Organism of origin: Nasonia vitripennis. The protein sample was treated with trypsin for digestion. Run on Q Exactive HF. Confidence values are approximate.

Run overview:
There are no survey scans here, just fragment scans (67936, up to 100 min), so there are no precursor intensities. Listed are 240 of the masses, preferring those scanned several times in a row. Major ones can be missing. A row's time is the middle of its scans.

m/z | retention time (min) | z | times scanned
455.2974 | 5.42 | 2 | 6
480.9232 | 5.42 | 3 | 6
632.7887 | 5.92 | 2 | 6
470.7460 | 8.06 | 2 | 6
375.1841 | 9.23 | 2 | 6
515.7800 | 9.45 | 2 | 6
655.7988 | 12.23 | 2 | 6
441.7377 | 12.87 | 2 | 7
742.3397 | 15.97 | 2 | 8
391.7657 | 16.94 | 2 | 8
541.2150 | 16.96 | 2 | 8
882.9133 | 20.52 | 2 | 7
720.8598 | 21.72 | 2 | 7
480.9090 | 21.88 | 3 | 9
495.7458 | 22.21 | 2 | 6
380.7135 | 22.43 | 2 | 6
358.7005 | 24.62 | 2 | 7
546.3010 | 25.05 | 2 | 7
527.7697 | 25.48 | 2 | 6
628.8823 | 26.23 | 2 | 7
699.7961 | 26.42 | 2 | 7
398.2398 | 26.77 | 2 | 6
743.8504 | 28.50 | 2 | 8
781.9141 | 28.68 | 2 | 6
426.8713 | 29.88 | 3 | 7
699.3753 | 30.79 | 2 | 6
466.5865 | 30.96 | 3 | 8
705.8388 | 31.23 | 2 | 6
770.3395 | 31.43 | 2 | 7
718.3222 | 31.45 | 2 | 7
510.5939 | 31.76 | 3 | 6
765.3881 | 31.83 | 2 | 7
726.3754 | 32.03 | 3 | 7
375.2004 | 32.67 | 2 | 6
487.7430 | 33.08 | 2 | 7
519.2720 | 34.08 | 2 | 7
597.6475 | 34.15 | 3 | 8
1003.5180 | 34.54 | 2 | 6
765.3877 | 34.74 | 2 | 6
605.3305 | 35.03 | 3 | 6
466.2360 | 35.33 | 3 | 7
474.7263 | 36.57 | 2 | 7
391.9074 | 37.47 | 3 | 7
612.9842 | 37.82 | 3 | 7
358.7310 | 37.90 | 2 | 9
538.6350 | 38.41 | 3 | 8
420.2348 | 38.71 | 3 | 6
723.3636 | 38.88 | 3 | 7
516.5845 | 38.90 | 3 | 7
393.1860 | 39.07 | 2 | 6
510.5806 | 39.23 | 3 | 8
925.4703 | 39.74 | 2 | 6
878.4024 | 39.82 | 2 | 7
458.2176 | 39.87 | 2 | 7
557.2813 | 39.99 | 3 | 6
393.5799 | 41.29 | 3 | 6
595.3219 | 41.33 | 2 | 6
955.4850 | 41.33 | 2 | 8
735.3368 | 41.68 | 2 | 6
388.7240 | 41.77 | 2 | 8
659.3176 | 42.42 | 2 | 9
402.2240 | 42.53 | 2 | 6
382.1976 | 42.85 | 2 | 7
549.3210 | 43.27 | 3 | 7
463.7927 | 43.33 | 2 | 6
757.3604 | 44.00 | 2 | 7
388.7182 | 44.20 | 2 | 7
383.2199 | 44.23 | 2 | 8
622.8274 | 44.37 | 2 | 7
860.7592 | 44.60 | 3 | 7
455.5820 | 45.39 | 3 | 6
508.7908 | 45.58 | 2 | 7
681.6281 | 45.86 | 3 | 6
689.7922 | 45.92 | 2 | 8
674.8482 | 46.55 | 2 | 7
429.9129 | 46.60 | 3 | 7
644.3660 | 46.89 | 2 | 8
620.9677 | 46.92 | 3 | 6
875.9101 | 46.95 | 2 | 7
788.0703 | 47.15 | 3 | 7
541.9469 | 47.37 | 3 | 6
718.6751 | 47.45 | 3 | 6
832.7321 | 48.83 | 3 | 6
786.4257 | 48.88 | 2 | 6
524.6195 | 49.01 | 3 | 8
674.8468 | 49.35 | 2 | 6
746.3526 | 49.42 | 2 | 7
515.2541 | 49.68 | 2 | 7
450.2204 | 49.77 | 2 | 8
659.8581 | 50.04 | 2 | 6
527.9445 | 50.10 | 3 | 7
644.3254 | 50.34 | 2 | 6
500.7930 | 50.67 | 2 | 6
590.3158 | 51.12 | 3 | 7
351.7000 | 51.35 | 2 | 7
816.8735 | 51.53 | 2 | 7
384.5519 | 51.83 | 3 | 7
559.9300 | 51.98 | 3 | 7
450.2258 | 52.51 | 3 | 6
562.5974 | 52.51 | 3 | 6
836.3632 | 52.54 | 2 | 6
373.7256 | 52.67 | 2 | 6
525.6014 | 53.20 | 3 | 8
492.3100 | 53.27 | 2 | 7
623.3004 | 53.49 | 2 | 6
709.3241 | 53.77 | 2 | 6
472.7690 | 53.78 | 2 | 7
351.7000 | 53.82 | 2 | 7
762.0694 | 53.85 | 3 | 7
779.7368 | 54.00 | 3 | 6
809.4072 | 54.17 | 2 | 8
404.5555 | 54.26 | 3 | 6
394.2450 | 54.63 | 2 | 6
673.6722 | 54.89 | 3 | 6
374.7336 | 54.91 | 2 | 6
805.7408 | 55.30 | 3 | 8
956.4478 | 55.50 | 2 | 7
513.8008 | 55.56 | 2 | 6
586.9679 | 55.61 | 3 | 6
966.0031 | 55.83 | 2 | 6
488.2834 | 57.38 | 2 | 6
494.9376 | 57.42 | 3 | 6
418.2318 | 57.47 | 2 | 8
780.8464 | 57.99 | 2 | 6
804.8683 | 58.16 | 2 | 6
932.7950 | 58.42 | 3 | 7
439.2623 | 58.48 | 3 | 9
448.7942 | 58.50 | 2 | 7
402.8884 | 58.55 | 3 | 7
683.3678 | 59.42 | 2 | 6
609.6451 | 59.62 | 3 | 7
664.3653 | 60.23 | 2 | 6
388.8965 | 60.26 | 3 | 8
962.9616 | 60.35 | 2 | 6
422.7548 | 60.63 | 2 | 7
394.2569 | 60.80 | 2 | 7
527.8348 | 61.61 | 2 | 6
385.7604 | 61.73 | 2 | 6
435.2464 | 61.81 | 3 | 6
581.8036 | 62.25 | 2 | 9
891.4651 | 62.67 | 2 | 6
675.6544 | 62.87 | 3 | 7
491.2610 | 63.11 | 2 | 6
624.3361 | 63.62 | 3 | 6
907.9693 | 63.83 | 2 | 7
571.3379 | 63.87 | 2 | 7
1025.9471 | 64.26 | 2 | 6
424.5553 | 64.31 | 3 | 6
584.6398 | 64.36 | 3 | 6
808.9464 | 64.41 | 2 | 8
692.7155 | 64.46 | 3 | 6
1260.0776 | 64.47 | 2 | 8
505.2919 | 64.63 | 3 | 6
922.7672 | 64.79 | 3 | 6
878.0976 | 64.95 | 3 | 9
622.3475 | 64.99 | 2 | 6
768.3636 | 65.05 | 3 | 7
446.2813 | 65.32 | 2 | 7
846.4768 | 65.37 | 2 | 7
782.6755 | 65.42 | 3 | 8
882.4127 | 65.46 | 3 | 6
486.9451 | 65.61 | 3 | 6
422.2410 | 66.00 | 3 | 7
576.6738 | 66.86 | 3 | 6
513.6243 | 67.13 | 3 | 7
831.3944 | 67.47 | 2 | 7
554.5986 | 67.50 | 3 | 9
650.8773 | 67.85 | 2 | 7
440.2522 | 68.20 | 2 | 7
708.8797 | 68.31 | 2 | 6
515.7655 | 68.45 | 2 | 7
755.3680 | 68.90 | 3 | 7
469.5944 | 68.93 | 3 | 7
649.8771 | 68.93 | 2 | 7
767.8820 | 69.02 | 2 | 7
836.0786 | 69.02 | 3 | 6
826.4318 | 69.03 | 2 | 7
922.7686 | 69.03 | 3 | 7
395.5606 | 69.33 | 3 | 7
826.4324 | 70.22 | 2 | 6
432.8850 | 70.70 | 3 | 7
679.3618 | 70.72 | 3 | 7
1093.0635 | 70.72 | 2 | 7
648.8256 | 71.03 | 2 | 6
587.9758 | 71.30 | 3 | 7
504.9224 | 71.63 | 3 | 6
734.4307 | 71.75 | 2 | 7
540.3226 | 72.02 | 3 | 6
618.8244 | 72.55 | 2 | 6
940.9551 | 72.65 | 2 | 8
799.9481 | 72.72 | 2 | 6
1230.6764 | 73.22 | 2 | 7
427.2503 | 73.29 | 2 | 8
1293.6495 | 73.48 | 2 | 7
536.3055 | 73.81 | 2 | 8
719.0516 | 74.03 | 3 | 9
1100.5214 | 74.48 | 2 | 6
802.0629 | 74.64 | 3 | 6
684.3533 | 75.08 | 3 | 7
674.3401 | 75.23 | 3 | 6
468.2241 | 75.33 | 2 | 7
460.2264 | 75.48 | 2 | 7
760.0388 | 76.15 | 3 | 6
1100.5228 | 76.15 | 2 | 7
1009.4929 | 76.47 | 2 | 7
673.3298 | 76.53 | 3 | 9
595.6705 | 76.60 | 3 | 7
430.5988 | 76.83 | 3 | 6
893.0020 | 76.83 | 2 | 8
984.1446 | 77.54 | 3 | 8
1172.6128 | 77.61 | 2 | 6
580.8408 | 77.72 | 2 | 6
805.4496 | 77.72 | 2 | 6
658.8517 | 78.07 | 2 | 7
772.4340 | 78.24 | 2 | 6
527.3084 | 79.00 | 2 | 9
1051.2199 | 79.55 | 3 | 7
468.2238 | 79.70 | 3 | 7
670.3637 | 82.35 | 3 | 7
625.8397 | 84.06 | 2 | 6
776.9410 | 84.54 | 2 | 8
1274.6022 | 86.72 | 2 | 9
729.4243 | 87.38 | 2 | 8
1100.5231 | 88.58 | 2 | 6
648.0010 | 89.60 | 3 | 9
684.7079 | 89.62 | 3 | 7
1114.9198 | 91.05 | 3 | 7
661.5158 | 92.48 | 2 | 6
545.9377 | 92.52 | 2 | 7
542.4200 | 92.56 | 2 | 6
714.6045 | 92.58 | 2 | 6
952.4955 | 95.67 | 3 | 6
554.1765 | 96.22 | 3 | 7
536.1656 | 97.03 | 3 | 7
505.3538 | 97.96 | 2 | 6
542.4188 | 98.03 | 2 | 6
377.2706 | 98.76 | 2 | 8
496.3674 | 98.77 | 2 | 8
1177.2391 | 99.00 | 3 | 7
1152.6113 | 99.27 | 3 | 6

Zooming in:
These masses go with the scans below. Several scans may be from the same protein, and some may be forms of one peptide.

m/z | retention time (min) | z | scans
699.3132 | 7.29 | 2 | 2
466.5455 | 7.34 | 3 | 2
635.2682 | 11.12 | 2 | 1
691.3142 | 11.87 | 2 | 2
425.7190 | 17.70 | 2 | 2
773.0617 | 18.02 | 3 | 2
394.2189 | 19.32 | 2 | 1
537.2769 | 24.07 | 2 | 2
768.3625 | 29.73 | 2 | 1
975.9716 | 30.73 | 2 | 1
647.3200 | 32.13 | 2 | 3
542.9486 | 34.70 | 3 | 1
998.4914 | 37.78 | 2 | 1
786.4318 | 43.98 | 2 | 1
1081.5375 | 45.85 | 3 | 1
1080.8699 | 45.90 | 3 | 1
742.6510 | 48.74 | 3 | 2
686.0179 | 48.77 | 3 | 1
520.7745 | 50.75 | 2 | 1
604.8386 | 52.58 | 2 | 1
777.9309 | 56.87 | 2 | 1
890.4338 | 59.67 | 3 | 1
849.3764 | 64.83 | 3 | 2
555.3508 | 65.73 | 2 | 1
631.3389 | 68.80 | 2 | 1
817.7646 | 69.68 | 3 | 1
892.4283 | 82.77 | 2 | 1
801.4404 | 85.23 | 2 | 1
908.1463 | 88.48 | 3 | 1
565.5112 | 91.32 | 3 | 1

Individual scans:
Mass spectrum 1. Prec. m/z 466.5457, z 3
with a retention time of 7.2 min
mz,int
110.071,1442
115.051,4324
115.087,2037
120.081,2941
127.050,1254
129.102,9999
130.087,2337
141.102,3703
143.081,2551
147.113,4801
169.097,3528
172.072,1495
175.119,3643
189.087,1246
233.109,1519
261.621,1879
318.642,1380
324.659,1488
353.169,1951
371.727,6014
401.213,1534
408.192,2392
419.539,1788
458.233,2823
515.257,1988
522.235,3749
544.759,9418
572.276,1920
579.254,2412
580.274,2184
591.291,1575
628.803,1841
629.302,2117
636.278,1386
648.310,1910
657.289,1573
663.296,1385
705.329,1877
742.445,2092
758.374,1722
Plausible peptides: {"KGFGSGGGGGGGGGGGM[Oxidation]K": "near certain"}
Peak annotations:
m/z 120.081: F immonium
m/z 129.102: y1-18
m/z 130.087: y1-17
m/z 147.113: y1
m/z 169.097: b2-17
m/z 172.072: GGG internal
m/z 233.109: y5^2+
m/z 261.621: y6^2+
m/z 318.642: y8^2+
m/z 324.659: b8^2+
m/z 353.169: b9^2+
m/z 401.213: y5-64
m/z 408.192: y4
m/z 458.233: y6-64
m/z 515.257: y7-64
m/z 522.235: y6
m/z 572.276: y8-64
m/z 579.254: y7
m/z 591.291: b7
m/z 629.302: y9-64
m/z 636.278: y8
m/z 648.310: b8
m/z 705.329: b9

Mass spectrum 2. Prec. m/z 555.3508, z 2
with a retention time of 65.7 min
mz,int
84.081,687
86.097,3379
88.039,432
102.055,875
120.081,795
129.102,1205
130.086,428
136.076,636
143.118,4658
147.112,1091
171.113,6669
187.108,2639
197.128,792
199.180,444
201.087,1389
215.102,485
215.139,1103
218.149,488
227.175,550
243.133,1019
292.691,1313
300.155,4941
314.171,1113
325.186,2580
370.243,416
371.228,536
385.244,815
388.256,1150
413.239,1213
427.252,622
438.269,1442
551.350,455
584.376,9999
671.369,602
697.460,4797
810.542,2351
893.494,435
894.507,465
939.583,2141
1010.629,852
Plausible peptides: {"VAEILPVQLK": "near certain"}
Peak annotations:
m/z 84.081: K-17 immonium
m/z 86.097: L/I immonium
m/z 102.055: E immonium
m/z 129.102: y1-18
m/z 130.086: y1-17
m/z 143.118: a2
m/z 147.112: y1
m/z 171.113: b2
m/z 197.128: PV internal
m/z 199.180: IL-28 internal
m/z 201.087: AE internal
m/z 215.139: EI-28 internal
m/z 227.175: IL internal
m/z 243.133: EI internal
m/z 292.691: y5^2+
m/z 300.155: b3
m/z 314.171: AEI internal
m/z 325.186: PVQ internal
m/z 370.243: y3-18
m/z 371.228: y3-17
m/z 385.244: a4
m/z 388.256: y3
m/z 413.239: b4
m/z 427.252: AEIL internal
m/z 438.269: LPVQ internal
m/z 584.376: y5
m/z 697.460: y6
m/z 810.542: y7
m/z 939.583: y8
m/z 1010.629: y9

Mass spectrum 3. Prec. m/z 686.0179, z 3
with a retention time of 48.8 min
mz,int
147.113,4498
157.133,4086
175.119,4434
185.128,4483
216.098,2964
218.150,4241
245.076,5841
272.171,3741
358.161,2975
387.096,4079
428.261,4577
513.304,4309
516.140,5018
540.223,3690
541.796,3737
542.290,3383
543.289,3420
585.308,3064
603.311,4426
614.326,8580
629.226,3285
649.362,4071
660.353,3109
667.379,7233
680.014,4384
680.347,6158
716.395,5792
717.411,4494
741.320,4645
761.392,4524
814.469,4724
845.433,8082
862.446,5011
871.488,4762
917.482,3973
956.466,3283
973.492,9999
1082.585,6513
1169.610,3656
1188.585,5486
Plausible peptides: {"QC[Carbamidomethyl]DELLKSPNGPSAEVLAK": "very likely"}
Peak annotations:
m/z 147.113: y1
m/z 218.150: y2
m/z 358.161: DEL internal
m/z 387.096: b3-17
m/z 516.140: b4-17
m/z 541.796: y11^2+
m/z 585.308: y12^2+
m/z 629.226: b5-17
m/z 649.362: y13^2+
m/z 680.014: precursor-18^3+
m/z 680.347: precursor-17^3+
m/z 717.411: y7
m/z 741.320: b6-18
m/z 814.469: y8
m/z 871.488: y9
m/z 1082.585: y11
m/z 1169.610: y12

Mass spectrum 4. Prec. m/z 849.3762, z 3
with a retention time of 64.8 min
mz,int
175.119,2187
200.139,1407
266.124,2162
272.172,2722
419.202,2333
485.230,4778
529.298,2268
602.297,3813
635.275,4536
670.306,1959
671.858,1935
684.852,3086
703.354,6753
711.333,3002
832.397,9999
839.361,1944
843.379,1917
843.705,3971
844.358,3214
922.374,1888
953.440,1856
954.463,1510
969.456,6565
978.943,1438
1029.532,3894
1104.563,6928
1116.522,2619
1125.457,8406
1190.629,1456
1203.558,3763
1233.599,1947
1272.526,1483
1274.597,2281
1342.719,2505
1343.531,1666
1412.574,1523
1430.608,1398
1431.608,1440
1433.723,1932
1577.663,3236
Plausible peptides: {"RFDTDGFNGDFASFHETGC[Carbamidomethyl]IPR": "near certain"}
Peak annotations:
m/z 175.119: y1
m/z 272.172: y2
m/z 419.202: b3
m/z 485.230: y8^2+
m/z 602.297: y5
m/z 635.275: b5
m/z 703.354: y6
m/z 711.333: y12^2+
m/z 832.397: y7
m/z 839.361: b7
m/z 843.379: precursor-18^3+
m/z 843.705: precursor-17^3+
m/z 922.374: b16^2+
m/z 969.456: y8
m/z 1116.522: y9
m/z 1125.457: b10
m/z 1203.558: y10
m/z 1272.526: b11
m/z 1274.597: y11
m/z 1412.574: b13-18
m/z 1430.608: b13
m/z 1431.608: b13 M+1
m/z 1577.663: b14

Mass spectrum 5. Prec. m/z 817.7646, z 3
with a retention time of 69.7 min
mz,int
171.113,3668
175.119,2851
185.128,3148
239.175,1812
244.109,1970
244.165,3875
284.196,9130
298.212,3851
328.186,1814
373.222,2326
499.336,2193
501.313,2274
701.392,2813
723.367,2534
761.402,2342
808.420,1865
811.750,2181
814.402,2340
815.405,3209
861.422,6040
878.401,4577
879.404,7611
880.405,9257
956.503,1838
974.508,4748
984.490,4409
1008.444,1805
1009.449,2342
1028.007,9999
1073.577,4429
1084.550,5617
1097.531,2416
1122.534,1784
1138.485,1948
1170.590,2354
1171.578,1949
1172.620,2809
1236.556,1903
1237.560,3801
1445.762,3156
Plausible peptides: {"GLLLSGDNHVC[Carbamidomethyl]LVVLC[Carbamidomethyl]AEKPTR": "near certain"}
Peak annotations:
m/z 171.113: b2
m/z 175.119: y1
m/z 284.196: b3
m/z 373.222: y3
m/z 501.313: y4
m/z 701.392: y6
m/z 723.367: y19^3+
m/z 861.422: y7
m/z 956.503: y8-18
m/z 974.508: y8
m/z 984.490: y17^2+
m/z 1028.007: y18^2+
m/z 1073.577: y9
m/z 1084.550: y19^2+
m/z 1445.762: y12

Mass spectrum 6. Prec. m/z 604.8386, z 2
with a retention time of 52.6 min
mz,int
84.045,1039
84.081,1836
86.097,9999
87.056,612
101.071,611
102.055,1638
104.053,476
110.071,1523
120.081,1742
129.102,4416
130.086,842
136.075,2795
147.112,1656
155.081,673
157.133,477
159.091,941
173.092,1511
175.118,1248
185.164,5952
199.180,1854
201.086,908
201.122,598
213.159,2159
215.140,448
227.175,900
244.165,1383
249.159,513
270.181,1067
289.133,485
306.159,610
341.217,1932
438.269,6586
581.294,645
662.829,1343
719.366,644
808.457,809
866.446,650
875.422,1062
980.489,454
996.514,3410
Plausible peptides: {"VLGMEQLPPPK": "near certain"}
Peak annotations:
m/z 84.045: E-18 immonium
m/z 84.081: K-17 immonium
m/z 86.097: L/I immonium
m/z 101.071: Q immonium
m/z 102.055: E immonium
m/z 104.053: M immonium
m/z 129.102: y1-18
m/z 130.086: y1-17
m/z 147.112: y1
m/z 185.164: a2
m/z 213.159: b2
m/z 244.165: y2
m/z 270.181: b3
m/z 341.217: y3
m/z 438.269: y4
m/z 808.457: y7
m/z 996.514: y9

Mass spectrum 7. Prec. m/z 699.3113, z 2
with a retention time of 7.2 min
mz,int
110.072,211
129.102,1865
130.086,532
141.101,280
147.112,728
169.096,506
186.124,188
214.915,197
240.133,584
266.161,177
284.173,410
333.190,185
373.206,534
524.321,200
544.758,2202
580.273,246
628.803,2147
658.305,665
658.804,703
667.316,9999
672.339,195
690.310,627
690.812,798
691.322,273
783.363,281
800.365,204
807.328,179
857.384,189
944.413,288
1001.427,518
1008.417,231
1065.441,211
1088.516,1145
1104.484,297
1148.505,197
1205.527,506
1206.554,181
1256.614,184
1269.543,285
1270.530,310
Plausible peptides: {"KGFGSGGGGGGGGGGGM[Oxidation]K": "very likely"}
Peak annotations:
m/z 129.102: y1-18
m/z 130.086: y1-17
m/z 147.112: y1
m/z 169.096: b2-17
m/z 186.124: b2
m/z 333.190: b3
m/z 667.316: precursor-64^2+
m/z 690.310: precursor-18^2+
m/z 690.812: precursor-17^2+
m/z 800.365: y12-64
m/z 807.328: y11
m/z 857.384: y13-64
m/z 944.413: y14-64
m/z 1008.417: y14
m/z 1065.441: y15
m/z 1104.484: b16
m/z 1148.505: y16-64
m/z 1205.527: y17-64
m/z 1269.543: y17

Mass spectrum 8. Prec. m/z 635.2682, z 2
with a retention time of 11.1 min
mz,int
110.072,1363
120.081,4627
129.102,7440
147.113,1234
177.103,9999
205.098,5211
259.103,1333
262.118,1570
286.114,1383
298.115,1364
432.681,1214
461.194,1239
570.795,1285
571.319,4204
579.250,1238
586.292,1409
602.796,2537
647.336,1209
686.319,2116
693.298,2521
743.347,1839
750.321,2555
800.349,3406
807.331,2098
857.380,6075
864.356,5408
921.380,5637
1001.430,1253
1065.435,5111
Relative to scan 7, the neutral mass is about 128.09 Da lighter. Recurring here: that scan's y1, y11 and y15. Moved by the same mass: that scan's b3 to 205.098 (b2 here).
Plausible peptides: {"GFGSGGGGGGGGGGGM[Oxidation]K": "near certain"}
Peak annotations:
m/z 120.081: F immonium
m/z 129.102: y1-18
m/z 147.113: y1
m/z 177.103: a2
m/z 205.098: b2
m/z 259.103: GSGG internal
m/z 262.118: b3
m/z 432.681: y12^2+
m/z 461.194: y13^2+
m/z 579.250: y7
m/z 686.319: y10-64
m/z 693.298: y9
m/z 750.321: y10
m/z 807.331: y11
m/z 857.380: y13-64
m/z 864.356: y12
m/z 921.380: y13
m/z 1001.430: y15-64
m/z 1065.435: y15

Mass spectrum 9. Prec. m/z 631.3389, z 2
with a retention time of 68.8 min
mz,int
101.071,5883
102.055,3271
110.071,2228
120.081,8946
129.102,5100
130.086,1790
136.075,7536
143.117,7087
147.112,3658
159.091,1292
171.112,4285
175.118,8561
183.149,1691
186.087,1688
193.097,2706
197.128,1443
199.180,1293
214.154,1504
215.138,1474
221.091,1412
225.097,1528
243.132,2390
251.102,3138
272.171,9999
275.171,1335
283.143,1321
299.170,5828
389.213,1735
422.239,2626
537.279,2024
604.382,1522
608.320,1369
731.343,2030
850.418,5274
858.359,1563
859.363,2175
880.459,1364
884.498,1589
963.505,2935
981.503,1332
Plausible peptides: {"GIQIGNAWFQK": "near certain"}
Peak annotations:
m/z 101.071: Q immonium
m/z 120.081: F immonium
m/z 129.102: y1-18
m/z 130.086: y1-17
m/z 143.117: a2
m/z 147.112: y1
m/z 159.091: W immonium
m/z 171.112: b2
m/z 275.171: y2
m/z 299.170: b3
m/z 422.239: y3
m/z 608.320: y4
m/z 850.418: y7
m/z 963.505: y8

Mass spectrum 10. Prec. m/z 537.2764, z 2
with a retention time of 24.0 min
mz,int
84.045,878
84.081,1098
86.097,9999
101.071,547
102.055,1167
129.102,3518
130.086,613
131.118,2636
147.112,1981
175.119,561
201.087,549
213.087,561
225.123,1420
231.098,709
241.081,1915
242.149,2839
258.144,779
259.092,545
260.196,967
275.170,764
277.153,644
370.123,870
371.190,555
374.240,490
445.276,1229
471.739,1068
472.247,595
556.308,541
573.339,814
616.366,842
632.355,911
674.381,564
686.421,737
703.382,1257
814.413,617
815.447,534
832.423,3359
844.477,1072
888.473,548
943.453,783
Plausible peptides: {"EEELQAVQK": "near certain"}
Peak annotations:
m/z 84.045: E-18 immonium
m/z 84.081: K-17 immonium
m/z 86.097: L/I immonium
m/z 101.071: Q immonium
m/z 102.055: a1
m/z 129.102: y1-18
m/z 130.086: y1-17
m/z 147.112: y1
m/z 231.098: a2
m/z 241.081: b2-18
m/z 242.149: LQ internal
m/z 258.144: y2-17
m/z 259.092: b2
m/z 275.170: y2
m/z 370.123: b3-18
m/z 371.190: ELQ internal
m/z 374.240: y3
m/z 445.276: y4
m/z 556.308: y5-17
m/z 573.339: y5
m/z 686.421: y6
m/z 815.447: y7

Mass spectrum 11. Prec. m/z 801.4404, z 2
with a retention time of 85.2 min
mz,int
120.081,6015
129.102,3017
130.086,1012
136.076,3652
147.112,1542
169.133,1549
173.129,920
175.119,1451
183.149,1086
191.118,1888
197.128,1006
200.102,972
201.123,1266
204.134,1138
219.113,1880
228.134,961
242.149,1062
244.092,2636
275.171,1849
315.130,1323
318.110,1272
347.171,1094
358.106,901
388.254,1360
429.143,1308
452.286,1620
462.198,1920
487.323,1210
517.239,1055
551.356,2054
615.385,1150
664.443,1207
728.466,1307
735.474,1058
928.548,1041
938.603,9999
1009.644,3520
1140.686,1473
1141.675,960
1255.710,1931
Plausible peptides: {"FAQDMAPILQVIAGK": "near certain"}
Peak annotations:
m/z 120.081: F immonium
m/z 129.102: y1-18
m/z 130.086: y1-17
m/z 147.112: y1
m/z 191.118: a2
m/z 200.102: AQ internal
m/z 204.134: y2
m/z 219.113: b2
m/z 228.134: QV internal
m/z 242.149: LQ internal
m/z 244.092: QD internal
m/z 275.171: y3
m/z 315.130: AQD internal
m/z 318.110: DMA internal
m/z 347.171: b3
m/z 388.254: y4
m/z 452.286: PILQ internal
m/z 462.198: b4
m/z 487.323: y5
m/z 551.356: PILQV internal
m/z 615.385: y6
m/z 664.443: PILQVI internal
m/z 728.466: y7
m/z 938.603: y9
m/z 1009.644: y10
m/z 1140.686: y11
m/z 1255.710: y12

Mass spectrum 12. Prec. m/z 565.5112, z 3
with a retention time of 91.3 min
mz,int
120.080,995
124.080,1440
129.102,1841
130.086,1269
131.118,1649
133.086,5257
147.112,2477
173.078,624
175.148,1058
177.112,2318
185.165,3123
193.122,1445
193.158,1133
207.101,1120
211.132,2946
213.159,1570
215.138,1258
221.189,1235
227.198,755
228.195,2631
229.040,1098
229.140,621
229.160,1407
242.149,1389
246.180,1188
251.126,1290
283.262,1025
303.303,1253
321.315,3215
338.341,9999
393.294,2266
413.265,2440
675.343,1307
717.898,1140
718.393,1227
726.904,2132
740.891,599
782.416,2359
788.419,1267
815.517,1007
Plausible peptides: none found

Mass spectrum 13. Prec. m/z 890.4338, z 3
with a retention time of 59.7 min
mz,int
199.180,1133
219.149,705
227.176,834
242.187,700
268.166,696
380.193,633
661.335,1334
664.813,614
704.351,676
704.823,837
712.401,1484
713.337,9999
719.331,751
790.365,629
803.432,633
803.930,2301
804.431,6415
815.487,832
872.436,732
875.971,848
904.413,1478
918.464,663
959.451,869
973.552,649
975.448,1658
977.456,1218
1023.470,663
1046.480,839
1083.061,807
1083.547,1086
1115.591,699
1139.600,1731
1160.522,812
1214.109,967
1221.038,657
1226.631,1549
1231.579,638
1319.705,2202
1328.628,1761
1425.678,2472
Plausible peptides: {"FVSDALADSAPVAPPANAANANSNDAAK": "very likely"}
Peak annotations:
m/z 219.149: a2
m/z 268.166: APV internal
m/z 380.193: PPAN internal
m/z 664.813: y14^2+
m/z 704.351: b7
m/z 704.823: y15-17^2+
m/z 713.337: y15^2+
m/z 719.331: y7
m/z 790.365: y8
m/z 904.413: y9
m/z 959.451: b10-18
m/z 975.448: y10
m/z 977.456: b10
m/z 1046.480: y11
m/z 1160.522: y12
m/z 1231.579: y13
m/z 1328.628: y14
m/z 1425.678: y15

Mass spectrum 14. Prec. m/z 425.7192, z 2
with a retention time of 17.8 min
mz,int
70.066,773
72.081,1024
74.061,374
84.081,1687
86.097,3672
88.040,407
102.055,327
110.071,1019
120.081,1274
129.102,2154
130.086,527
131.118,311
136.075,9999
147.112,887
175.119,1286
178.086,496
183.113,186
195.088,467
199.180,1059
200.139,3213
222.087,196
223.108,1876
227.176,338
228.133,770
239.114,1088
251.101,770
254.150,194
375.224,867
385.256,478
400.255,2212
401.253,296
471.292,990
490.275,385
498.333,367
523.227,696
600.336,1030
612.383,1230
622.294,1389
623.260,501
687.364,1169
Plausible peptides: {"YSEAPGVK": "near certain"}
Peak annotations:
m/z 70.066: P immonium
m/z 72.081: V immonium
m/z 84.081: K-17 immonium
m/z 102.055: E immonium
m/z 129.102: y1-18
m/z 130.086: y1-17
m/z 136.075: Y immonium
m/z 147.112: y1
m/z 223.108: a2
m/z 251.101: b2
m/z 254.150: PGV internal
m/z 400.255: y4
m/z 471.292: y5
m/z 600.336: y6
m/z 687.364: y7

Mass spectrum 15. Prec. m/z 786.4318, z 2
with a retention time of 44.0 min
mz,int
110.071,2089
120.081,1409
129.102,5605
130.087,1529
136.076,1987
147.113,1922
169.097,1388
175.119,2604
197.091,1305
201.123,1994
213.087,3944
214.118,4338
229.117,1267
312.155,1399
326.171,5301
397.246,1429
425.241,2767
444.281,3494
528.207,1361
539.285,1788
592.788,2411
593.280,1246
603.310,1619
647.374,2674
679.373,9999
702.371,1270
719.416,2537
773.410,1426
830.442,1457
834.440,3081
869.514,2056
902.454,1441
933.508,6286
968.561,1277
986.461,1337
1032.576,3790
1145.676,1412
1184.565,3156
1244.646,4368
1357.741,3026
Plausible peptides: {"VNPDLVVDM[Oxidation]KPSLK at M+1": "near certain"}
Peak annotations:
m/z 129.102: y1-18
m/z 130.087: y1-17
m/z 147.113: y1
m/z 197.091: b2-17
m/z 201.123: SL internal
m/z 213.087: PD internal
m/z 214.118: b2
m/z 229.117: DL internal
m/z 326.171: PDL internal
m/z 425.241: PDLV internal
m/z 444.281: y4
m/z 539.285: b5
m/z 647.374: y12-64^2+
m/z 679.373: y12^2+
m/z 719.416: y6
m/z 834.440: y7
m/z 869.514: y8-64
m/z 933.508: y8
m/z 1032.576: y9
m/z 1357.741: y12

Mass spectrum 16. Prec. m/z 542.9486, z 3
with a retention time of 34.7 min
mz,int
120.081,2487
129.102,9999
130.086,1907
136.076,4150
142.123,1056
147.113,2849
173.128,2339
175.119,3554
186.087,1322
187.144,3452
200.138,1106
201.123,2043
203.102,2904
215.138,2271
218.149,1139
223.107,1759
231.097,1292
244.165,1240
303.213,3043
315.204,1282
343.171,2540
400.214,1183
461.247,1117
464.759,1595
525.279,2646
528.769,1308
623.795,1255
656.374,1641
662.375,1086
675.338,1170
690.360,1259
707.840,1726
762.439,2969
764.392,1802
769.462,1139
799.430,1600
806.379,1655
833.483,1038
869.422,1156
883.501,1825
Plausible peptides: {"TEQIVHIMGEADKR": "very likely"}
Peak annotations:
m/z 175.119: y1
m/z 203.102: a2
m/z 231.097: b2
m/z 303.213: y2
m/z 528.769: y9^2+
m/z 675.338: y6
m/z 690.360: b6-18
m/z 806.379: y7

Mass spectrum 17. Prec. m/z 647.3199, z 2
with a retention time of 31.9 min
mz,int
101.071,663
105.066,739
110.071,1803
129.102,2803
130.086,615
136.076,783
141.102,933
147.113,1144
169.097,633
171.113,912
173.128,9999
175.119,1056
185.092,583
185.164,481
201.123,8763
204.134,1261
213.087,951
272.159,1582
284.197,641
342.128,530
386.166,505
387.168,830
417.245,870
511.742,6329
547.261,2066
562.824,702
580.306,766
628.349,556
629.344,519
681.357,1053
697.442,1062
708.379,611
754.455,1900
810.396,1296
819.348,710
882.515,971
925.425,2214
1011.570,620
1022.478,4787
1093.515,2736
Plausible peptides: {"TVAPDETYNVGK": "near certain"}
Peak annotations:
m/z 129.102: y1-18
m/z 130.086: y1-17
m/z 136.076: Y immonium
m/z 141.102: AP-28 internal
m/z 147.113: y1
m/z 169.097: AP internal
m/z 171.113: VA internal
m/z 173.128: a2
m/z 185.092: PD-28 internal
m/z 201.123: b2
m/z 204.134: y2
m/z 213.087: PD internal
m/z 272.159: b3
m/z 342.128: PDE internal
m/z 417.245: y4
m/z 511.742: y9^2+
m/z 547.261: y10^2+
m/z 580.306: y5
m/z 681.357: y6
m/z 810.396: y7
m/z 925.425: y8
m/z 1022.478: y9
m/z 1093.515: y10

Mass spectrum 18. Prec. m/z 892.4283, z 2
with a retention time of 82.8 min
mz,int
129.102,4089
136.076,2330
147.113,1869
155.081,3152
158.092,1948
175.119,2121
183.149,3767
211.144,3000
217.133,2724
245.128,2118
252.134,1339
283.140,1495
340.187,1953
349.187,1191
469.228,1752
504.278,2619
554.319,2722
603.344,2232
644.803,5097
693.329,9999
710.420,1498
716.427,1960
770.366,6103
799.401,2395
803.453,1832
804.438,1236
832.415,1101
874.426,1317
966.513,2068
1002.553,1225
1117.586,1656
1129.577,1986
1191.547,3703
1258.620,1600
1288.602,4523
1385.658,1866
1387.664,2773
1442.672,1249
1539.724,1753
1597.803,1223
Plausible peptides: {"PFPGPPPMMMFPGPQR": "very likely"}
Peak annotations:
m/z 155.081: PG internal
m/z 158.092: y1-17
m/z 175.119: y1
m/z 217.133: a2
m/z 245.128: b2
m/z 252.134: PGP internal
m/z 283.140: GPQ internal
m/z 349.187: PGPP internal
m/z 644.803: y11^2+
m/z 693.329: y12^2+
m/z 770.366: y14^2+
m/z 832.415: y7
m/z 1191.547: y10
m/z 1288.602: y11
m/z 1385.658: y12
m/z 1442.672: y13
m/z 1539.724: y14

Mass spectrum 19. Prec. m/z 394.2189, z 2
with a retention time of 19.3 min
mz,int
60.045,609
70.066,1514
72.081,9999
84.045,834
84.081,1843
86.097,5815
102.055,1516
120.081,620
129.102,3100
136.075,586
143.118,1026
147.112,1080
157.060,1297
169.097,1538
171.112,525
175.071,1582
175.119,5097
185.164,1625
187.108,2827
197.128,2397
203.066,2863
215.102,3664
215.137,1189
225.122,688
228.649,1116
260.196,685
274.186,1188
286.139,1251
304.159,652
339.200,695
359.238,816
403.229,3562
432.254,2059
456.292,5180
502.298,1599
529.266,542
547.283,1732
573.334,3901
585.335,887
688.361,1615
Plausible peptides: {"VDAVVER": "near certain"}
Peak annotations:
m/z 72.081: V immonium
m/z 84.045: E-18 immonium
m/z 102.055: E immonium
m/z 143.118: AV-28 internal
m/z 171.112: AV internal
m/z 175.119: y1
m/z 187.108: a2
m/z 215.102: b2
m/z 286.139: b3
m/z 304.159: y2
m/z 403.229: y3
m/z 502.298: y4
m/z 573.334: y5
m/z 688.361: y6

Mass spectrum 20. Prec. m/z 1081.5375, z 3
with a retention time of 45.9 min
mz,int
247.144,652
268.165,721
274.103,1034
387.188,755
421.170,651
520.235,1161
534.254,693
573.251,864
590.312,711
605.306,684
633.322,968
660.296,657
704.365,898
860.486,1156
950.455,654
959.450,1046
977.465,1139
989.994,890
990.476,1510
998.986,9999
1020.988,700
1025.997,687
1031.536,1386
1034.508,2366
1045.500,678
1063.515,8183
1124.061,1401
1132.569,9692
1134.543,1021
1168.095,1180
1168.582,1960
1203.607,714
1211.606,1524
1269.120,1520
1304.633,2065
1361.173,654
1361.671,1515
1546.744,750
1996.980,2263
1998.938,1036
Plausible peptides: {"FVSDALADSAPVAPPANAANANSNDAAKKDEAK at M+2": "very likely"}
Peak annotations:
m/z 247.144: b2
m/z 268.165: APV internal
m/z 274.103: SDA internal
m/z 387.188: SDAL internal
m/z 520.235: b5
m/z 590.312: y5
m/z 633.322: b6
m/z 704.365: b7
m/z 860.486: y8
m/z 950.455: y19^2+
m/z 959.450: b10-18
m/z 977.465: b10
m/z 989.994: y20-18^2+
m/z 990.476: y20-17^2+
m/z 998.986: y20^2+
m/z 1025.997: y21-17^2+
m/z 1034.508: y21^2+
m/z 1124.061: y23-17^2+
m/z 1132.569: y23^2+
m/z 1168.095: y24^2+
m/z 1211.606: y25^2+
m/z 1269.120: y26^2+
m/z 1304.633: y27^2+
m/z 1361.173: y28^2+
m/z 1361.671: y13
m/z 1546.744: y15
m/z 1996.980: y20

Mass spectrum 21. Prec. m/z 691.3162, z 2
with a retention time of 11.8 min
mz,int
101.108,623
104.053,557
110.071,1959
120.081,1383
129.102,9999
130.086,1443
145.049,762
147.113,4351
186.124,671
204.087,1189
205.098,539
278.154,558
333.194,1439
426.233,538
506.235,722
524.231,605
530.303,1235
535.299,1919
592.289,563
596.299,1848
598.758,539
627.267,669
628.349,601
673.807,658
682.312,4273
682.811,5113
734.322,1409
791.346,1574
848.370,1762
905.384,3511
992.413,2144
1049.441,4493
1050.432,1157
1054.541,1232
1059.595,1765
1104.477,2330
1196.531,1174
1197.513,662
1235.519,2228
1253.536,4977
Compared with scan 7, this peptide measures about 15.99 Da lighter. Shared peaks include that scan's b2, b3, b16 and y1. Shifted by that mass: that scan's y11 to 791.346, y14 to 992.413, y15 to 1049.441, y17 to 1253.536.
Plausible peptides: {"KGFGSGGGGGGGGGGGMK": "near certain"}
Peak annotations:
m/z 101.108: a1
m/z 104.053: M immonium
m/z 120.081: F immonium
m/z 129.102: y1-18
m/z 130.086: y1-17
m/z 147.113: y1
m/z 186.124: b2
m/z 205.098: GF internal
m/z 278.154: y2
m/z 333.194: b3
m/z 506.235: y6
m/z 524.231: b15^2+
m/z 598.758: y16^2+
m/z 627.267: y17^2+
m/z 682.312: precursor-18^2+
m/z 682.811: precursor-17^2+
m/z 734.322: y10
m/z 791.346: y11
m/z 848.370: y12
m/z 905.384: y13
m/z 992.413: y14
m/z 1049.441: y15
m/z 1104.477: b16
m/z 1196.531: y16
m/z 1235.519: b17
m/z 1253.536: y17

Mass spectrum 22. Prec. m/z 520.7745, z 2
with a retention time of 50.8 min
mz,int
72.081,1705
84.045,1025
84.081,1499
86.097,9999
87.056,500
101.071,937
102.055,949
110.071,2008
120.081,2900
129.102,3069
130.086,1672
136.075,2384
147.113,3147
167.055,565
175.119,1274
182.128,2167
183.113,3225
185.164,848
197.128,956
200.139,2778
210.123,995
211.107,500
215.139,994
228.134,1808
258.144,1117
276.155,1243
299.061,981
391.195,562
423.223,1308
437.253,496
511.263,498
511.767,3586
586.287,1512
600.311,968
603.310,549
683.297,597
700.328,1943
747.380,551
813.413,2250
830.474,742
Plausible peptides: {"QVLNYFEK": "near certain"}
Peak annotations:
m/z 72.081: V immonium
m/z 84.045: E-18 immonium
m/z 84.081: K-17 immonium
m/z 86.097: L/I immonium
m/z 87.056: N immonium
m/z 101.071: a1
m/z 102.055: E immonium
m/z 120.081: F immonium
m/z 129.102: y1-18
m/z 130.086: y1-17
m/z 136.075: Y immonium
m/z 147.113: y1
m/z 200.139: a2
m/z 210.123: b2-18
m/z 211.107: b2-17
m/z 228.134: b2
m/z 258.144: y2-18
m/z 276.155: y2
m/z 391.195: LNY internal
m/z 423.223: y3
m/z 437.253: b4-18
m/z 511.767: precursor-18^2+
m/z 586.287: y4
m/z 600.311: b5-18
m/z 683.297: y5-17
m/z 700.328: y5
m/z 747.380: b6-18
m/z 813.413: y6

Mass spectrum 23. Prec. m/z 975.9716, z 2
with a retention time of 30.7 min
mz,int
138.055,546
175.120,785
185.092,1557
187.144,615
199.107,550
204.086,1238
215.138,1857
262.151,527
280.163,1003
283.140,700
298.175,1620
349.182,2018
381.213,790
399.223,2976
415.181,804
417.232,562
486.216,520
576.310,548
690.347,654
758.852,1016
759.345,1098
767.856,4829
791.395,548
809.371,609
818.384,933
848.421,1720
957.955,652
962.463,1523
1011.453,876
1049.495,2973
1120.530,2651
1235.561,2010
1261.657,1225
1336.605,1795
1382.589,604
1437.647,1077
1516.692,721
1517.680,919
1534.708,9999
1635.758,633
Plausible peptides: {"LTTTPTTDASNGTNNISSR": "near certain"}
Peak annotations:
m/z 175.120: y1
m/z 187.144: a2
m/z 199.107: TP internal
m/z 215.138: b2
m/z 262.151: y2
m/z 298.175: b3-18
m/z 349.182: y3
m/z 399.223: b4-18
m/z 415.181: PTTD internal
m/z 417.232: b4
m/z 486.216: PTTDA internal
m/z 576.310: y5
m/z 690.347: y6
m/z 758.852: y15-18^2+
m/z 759.345: y15-17^2+
m/z 767.856: y15^2+
m/z 791.395: y7
m/z 809.371: y16-18^2+
m/z 818.384: y16^2+
m/z 848.421: y8
m/z 962.463: y9
m/z 1049.495: y10
m/z 1120.530: y11
m/z 1235.561: y12
m/z 1336.605: y13
m/z 1437.647: y14
m/z 1516.692: y15-18
m/z 1517.680: y15-17
m/z 1534.708: y15
m/z 1635.758: y16

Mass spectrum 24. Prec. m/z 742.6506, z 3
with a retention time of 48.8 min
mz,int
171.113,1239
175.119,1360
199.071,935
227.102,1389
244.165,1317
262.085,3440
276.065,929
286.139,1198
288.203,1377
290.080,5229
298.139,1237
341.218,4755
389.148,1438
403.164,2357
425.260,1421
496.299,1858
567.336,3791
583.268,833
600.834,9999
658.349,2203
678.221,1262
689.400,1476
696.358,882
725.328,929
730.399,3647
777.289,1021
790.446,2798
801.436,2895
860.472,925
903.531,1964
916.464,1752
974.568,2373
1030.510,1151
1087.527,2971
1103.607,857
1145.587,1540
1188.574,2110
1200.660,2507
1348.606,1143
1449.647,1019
Plausible peptides: {"C[Carbamidomethyl]ELC[Carbamidomethyl]DVTC[Carbamidomethyl]TGNDAYAAHIR": "near certain"}
Peak annotations:
m/z 175.119: y1
m/z 262.085: a2
m/z 276.065: C[Carbamidomethyl]D internal
m/z 288.203: y2
m/z 290.080: b2
m/z 389.148: LC[Carbamidomethyl]D internal
m/z 403.164: b3
m/z 425.260: y3
m/z 496.299: y4
m/z 567.336: y5
m/z 678.221: b5
m/z 725.328: y13^2+
m/z 730.399: y6
m/z 777.289: b6
m/z 801.436: y7
m/z 916.464: y8
m/z 1030.510: y9
m/z 1087.527: y10
m/z 1188.574: y11
m/z 1348.606: y12
m/z 1449.647: y13
Likely interfering peptide: GLDPEALTGKYPPK, 2+, precursor 743.40. Ions: b2 171.113, y2 244.165, b3 286.139, y3 341.218, b6 583.268, y6 689.400, b7 696.358, y7 790.446, y8 903.531, y9 974.568, y10 1103.607, b11 1145.587, y11 1200.660

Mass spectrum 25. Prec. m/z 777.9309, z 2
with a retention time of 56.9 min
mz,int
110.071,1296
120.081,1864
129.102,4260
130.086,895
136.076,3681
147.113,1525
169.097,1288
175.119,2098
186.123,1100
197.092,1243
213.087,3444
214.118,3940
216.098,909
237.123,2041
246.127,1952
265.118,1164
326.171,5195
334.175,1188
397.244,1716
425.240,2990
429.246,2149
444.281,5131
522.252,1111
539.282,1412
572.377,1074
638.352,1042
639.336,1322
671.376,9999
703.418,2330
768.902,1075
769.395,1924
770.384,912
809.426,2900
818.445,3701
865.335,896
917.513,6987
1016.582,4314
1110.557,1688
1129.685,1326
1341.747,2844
Plausible peptides: {"VNPDLVVDMKPSLK": "near certain"}
Peak annotations:
m/z 129.102: y1-18
m/z 130.086: y1-17
m/z 147.113: y1
m/z 186.123: a2
m/z 197.092: b2-17
m/z 213.087: PD internal
m/z 214.118: b2
m/z 326.171: PDL internal
m/z 425.240: PDLV internal
m/z 444.281: y4
m/z 522.252: b5-17
m/z 539.282: b5
m/z 572.377: y5
m/z 638.352: b6
m/z 639.336: b12-18^2+
m/z 671.376: y12^2+
m/z 703.418: y6
m/z 818.445: y7
m/z 917.513: y8
m/z 1016.582: y9
m/z 1341.747: y12

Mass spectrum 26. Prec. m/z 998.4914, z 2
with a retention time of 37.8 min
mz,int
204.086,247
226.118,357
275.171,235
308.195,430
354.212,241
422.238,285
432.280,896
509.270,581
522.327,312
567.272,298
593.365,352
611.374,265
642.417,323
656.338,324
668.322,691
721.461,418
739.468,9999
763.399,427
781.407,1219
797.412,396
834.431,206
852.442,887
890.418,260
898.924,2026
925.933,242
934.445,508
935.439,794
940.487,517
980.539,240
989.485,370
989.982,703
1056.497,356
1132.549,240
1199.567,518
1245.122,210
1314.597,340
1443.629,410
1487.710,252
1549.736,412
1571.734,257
Plausible peptides: {"KAPQKEDGSDGNLFSFQK": "near certain"}
Peak annotations:
m/z 275.171: y2
m/z 354.212: PQK internal
m/z 422.238: y3
m/z 509.270: y4
m/z 656.338: y5
m/z 797.412: b7
m/z 890.418: y16-17^2+
m/z 898.924: y16^2+
m/z 925.933: y17-17^2+
m/z 934.445: y17^2+
m/z 940.487: y8
m/z 989.485: precursor-18^2+
m/z 989.982: precursor-17^2+
m/z 1056.497: b10
m/z 1199.567: y11
m/z 1314.597: y12
m/z 1443.629: y13
m/z 1487.710: b14
m/z 1571.734: y14

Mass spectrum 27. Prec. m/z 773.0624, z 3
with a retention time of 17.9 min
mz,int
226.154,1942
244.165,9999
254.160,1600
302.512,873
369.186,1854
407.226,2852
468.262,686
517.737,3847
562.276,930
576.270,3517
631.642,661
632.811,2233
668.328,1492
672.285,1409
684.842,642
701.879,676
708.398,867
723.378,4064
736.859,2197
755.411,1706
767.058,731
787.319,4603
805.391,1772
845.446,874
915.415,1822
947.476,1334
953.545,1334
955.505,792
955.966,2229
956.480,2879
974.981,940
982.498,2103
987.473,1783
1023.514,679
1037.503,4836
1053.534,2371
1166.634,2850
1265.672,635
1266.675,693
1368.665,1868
Plausible peptides: {"RPDTSDDKHVIAHHSTIYPK": "near certain"}
Peak annotations:
m/z 226.154: y2-18
m/z 244.165: y2
m/z 254.160: b2
m/z 369.186: b3
m/z 407.226: y3
m/z 517.737: b9-18^2+
m/z 576.270: b10^2+
m/z 632.811: b11^2+
m/z 668.328: b12^2+
m/z 672.285: b6
m/z 701.879: y12^2+
m/z 708.398: y6
m/z 736.859: b13^2+
m/z 767.058: precursor-18^3+
m/z 787.319: b7
m/z 805.391: b14^2+
m/z 845.446: y7
m/z 915.415: b8
m/z 947.476: b17-17^2+
m/z 955.966: b17^2+
m/z 974.981: y17^2+
m/z 982.498: y8
m/z 1023.514: y18-18^2+
m/z 1037.503: b18^2+
m/z 1053.534: y9
m/z 1166.634: y10
m/z 1265.672: y11
m/z 1266.675: y11 M+1

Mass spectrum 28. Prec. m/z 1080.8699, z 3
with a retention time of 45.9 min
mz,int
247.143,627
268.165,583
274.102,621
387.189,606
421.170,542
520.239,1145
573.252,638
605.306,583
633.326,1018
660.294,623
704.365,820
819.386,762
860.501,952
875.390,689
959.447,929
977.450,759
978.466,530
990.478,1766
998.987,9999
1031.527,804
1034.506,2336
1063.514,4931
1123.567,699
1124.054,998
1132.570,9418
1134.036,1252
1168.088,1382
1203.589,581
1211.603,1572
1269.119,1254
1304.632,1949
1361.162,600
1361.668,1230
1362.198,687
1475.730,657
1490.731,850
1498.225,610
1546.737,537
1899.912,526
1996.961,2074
Against scan 13, this peptide measures about 571.31 Da heavier. Recurring here: that scan's b7 and b10. Shifted by that mass: scan 13's y8 to 1361.668 (y13 here), y9 to 1475.730 (y14 here), y10 to 1546.737 (y15 here), y14 to 1899.912 (y19 here), y15 to 1996.961 (y20 here).
Plausible peptides: {"FVSDALADSAPVAPPANAANANSNDAAKKDEAK": "very likely"}
Peak annotations:
m/z 247.143: b2
m/z 268.165: APV internal
m/z 274.102: SDA internal
m/z 387.189: SDAL internal
m/z 520.239: b5
m/z 633.326: b6
m/z 704.365: b7
m/z 819.386: b8
m/z 959.447: b10-18
m/z 977.450: b10
m/z 990.478: y20-17^2+
m/z 998.987: y20^2+
m/z 1034.506: y21^2+
m/z 1123.567: y23-18^2+
m/z 1124.054: y23-17^2+
m/z 1132.570: y23^2+
m/z 1168.088: y24^2+
m/z 1211.603: y25^2+
m/z 1269.119: y26^2+
m/z 1304.632: y27^2+
m/z 1361.162: y28^2+
m/z 1361.668: y13
m/z 1475.730: y14
m/z 1546.737: y15
m/z 1899.912: y19
m/z 1996.961: y20

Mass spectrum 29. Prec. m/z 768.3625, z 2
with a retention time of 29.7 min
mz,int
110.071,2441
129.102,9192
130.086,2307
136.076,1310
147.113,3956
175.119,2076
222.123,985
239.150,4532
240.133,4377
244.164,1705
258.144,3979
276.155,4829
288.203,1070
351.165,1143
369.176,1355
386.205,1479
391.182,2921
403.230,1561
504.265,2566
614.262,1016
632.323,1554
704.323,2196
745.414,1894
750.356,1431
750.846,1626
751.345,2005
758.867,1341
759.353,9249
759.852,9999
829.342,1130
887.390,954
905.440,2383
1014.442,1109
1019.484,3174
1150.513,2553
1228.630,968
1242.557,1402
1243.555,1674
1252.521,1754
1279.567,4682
Plausible peptides: {"QKEMNC[Carbamidomethyl]LQLDEK": "near certain"}
Peak annotations:
m/z 129.102: y1-18
m/z 130.086: y1-17
m/z 147.113: y1
m/z 239.150: b2-18
m/z 240.133: b2-17
m/z 258.144: y2-18
m/z 276.155: y2
m/z 369.176: b3-17
m/z 386.205: b3
m/z 391.182: y3
m/z 504.265: y4
m/z 614.262: b5-17
m/z 632.323: y5
m/z 745.414: y6
m/z 759.353: precursor-18^2+
m/z 759.852: precursor-17^2+
m/z 905.440: y7
m/z 1014.442: b8-18
m/z 1019.484: y8
m/z 1150.513: y9
m/z 1242.557: b10-18
m/z 1243.555: b10-17
m/z 1279.567: y10

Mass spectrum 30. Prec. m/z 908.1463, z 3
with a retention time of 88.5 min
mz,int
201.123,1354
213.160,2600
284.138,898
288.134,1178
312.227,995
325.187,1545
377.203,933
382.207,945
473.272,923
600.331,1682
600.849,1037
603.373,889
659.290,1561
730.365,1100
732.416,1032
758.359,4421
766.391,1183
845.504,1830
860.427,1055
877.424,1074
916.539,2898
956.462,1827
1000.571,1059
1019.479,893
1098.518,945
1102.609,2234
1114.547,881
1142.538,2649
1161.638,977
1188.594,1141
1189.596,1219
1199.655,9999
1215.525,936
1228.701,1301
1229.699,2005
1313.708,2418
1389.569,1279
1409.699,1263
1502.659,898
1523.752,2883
Plausible peptides: {"DLC[Carbamidomethyl]NRVPTWGPLNPWALELLTEK": "very likely"}
Peak annotations:
m/z 201.123: a2
m/z 284.138: PW internal
m/z 288.134: TW internal
m/z 325.187: PLN internal
m/z 377.203: y3
m/z 382.207: GPLN internal
m/z 600.331: y10^2+
m/z 603.373: y5
m/z 659.290: b5
m/z 730.365: a6
m/z 732.416: y6
m/z 758.359: b6
m/z 845.504: y7
m/z 916.539: y8
m/z 956.462: b8
m/z 1102.609: y9
m/z 1114.547: a9
m/z 1142.538: b9
m/z 1199.655: y10
m/z 1313.708: y11
m/z 1409.699: b12
m/z 1523.752: b13

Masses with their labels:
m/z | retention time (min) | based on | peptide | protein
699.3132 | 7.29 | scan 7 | KGFGSGGGGGGGGGGGM[Oxidation]K | DZF domain-containing protein (A0A7M7PZ19)
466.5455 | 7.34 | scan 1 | KGFGSGGGGGGGGGGGM[Oxidation]K | DZF domain-containing protein (A0A7M7PZ19)
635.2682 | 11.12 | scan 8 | GFGSGGGGGGGGGGGM[Oxidation]K | DZF domain-containing protein (A0A7M7PZ19)
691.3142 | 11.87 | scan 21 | KGFGSGGGGGGGGGGGMK | DZF domain-containing protein (A0A7M7PZ19)
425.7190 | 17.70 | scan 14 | YSEAPGVK | Uncharacterized protein (A0A7M7G992)
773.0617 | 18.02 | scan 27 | RPDTSDDKHVIAHHSTIYPK | DZF domain-containing protein (A0A7M7PZ19)
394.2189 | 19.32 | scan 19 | VDAVVER | Uncharacterized protein (A0A7M7G992)
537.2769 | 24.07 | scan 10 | EEELQAVQK | DZF domain-containing protein (A0A7M7PZ19)
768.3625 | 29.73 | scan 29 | QKEMNC[Carbamidomethyl]LQLDEK | Uncharacterized protein (A0A7M7G992)
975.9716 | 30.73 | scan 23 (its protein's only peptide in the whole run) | LTTTPTTDASNGTNNISSR | Transmembrane protein 18 (A0A7M7QEM4) (rests on one peptide)
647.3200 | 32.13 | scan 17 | TVAPDETYNVGK | DZF domain-containing protein (A0A7M7PZ19)
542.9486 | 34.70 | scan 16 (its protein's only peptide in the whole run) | TEQIVHIMGEADKR | Probable ATP-dependent RNA helicase DDX23 (A0A7M7LLK9) (rests on one peptide)
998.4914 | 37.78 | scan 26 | KAPQKEDGSDGNLFSFQK | DZF domain-containing protein (A0A7M7PZ19)
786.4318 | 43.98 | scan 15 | VNPDLVVDM[Oxidation]KPSLK at M+1 | DZF domain-containing protein (A0A7M7PZ19)
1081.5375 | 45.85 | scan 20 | FVSDALADSAPVAPPANAANANSNDAAKKDEAK at M+2 | DZF domain-containing protein (A0A7M7PZ19)
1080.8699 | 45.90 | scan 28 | FVSDALADSAPVAPPANAANANSNDAAKKDEAK | DZF domain-containing protein (A0A7M7PZ19)
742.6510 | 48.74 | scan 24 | C[Carbamidomethyl]ELC[Carbamidomethyl]DVTC[Carbamidomethyl]TGNDAYAAHIR | DZF domain-containing protein (A0A7M7PZ19)
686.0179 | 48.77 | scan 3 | QC[Carbamidomethyl]DELLKSPNGPSAEVLAK | Amidase domain-containing protein (A0A7M7TC23)
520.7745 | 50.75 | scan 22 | QVLNYFEK | Amidase domain-containing protein (A0A7M7TC23)
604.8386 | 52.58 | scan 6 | VLGMEQLPPPK | DZF domain-containing protein (A0A7M7PZ19)
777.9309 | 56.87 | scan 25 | VNPDLVVDMKPSLK | DZF domain-containing protein (A0A7M7PZ19)
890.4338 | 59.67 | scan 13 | FVSDALADSAPVAPPANAANANSNDAAK | DZF domain-containing protein (A0A7M7PZ19)
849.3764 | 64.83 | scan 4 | RFDTDGFNGDFASFHETGC[Carbamidomethyl]IPR | Uncharacterized protein (A0A7M7G992)
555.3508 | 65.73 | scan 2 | VAEILPVQLK | DZF domain-containing protein (A0A7M7PZ19)
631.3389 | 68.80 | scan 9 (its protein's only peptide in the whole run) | GIQIGNAWFQK | Uncharacterized protein (A0A7M7Q3Y5) (rests on one peptide)
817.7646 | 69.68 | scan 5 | GLLLSGDNHVC[Carbamidomethyl]LVVLC[Carbamidomethyl]AEKPTR | DZF domain-containing protein (A0A7M7PZ19)
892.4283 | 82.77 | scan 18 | PFPGPPPMMMFPGPQR | DZF domain-containing protein (A0A7M7PZ19)
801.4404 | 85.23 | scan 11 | FAQDMAPILQVIAGK | Amidase domain-containing protein (A0A7M7TC23)
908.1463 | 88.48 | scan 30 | DLC[Carbamidomethyl]NRVPTWGPLNPWALELLTEK | DZF domain-containing protein (A0A7M7PZ19)
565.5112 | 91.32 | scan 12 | not assigned | -

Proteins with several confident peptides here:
- Scans 1, 2, 5, 6, 7, 8, 10, 13, 15, 17, 18, 20, 21, 24, 25, 26, 27, 28 and 30: 15 peptides of DZF domain-containing protein (A0A7M7PZ19). These scans cover residues 228-245, 307-325, 464-477, 558-602, 613-663, 683-704, 710-731, 833-855 and 931-941 of its 981 residues.
- Scans 3, 11 and 22: 3 peptides of Amidase domain-containing protein (100117731, A0A7M7TC23). These scans cover residues 155-173, 330-344 and 387-394 of its 584 residues.
- Scans 4, 14, 19 and 29: 4 peptides of Uncharacterized protein (100120779, A0A7M7G992). These scans cover residues 80-94, 295-306 and 356-377 of its 416 residues.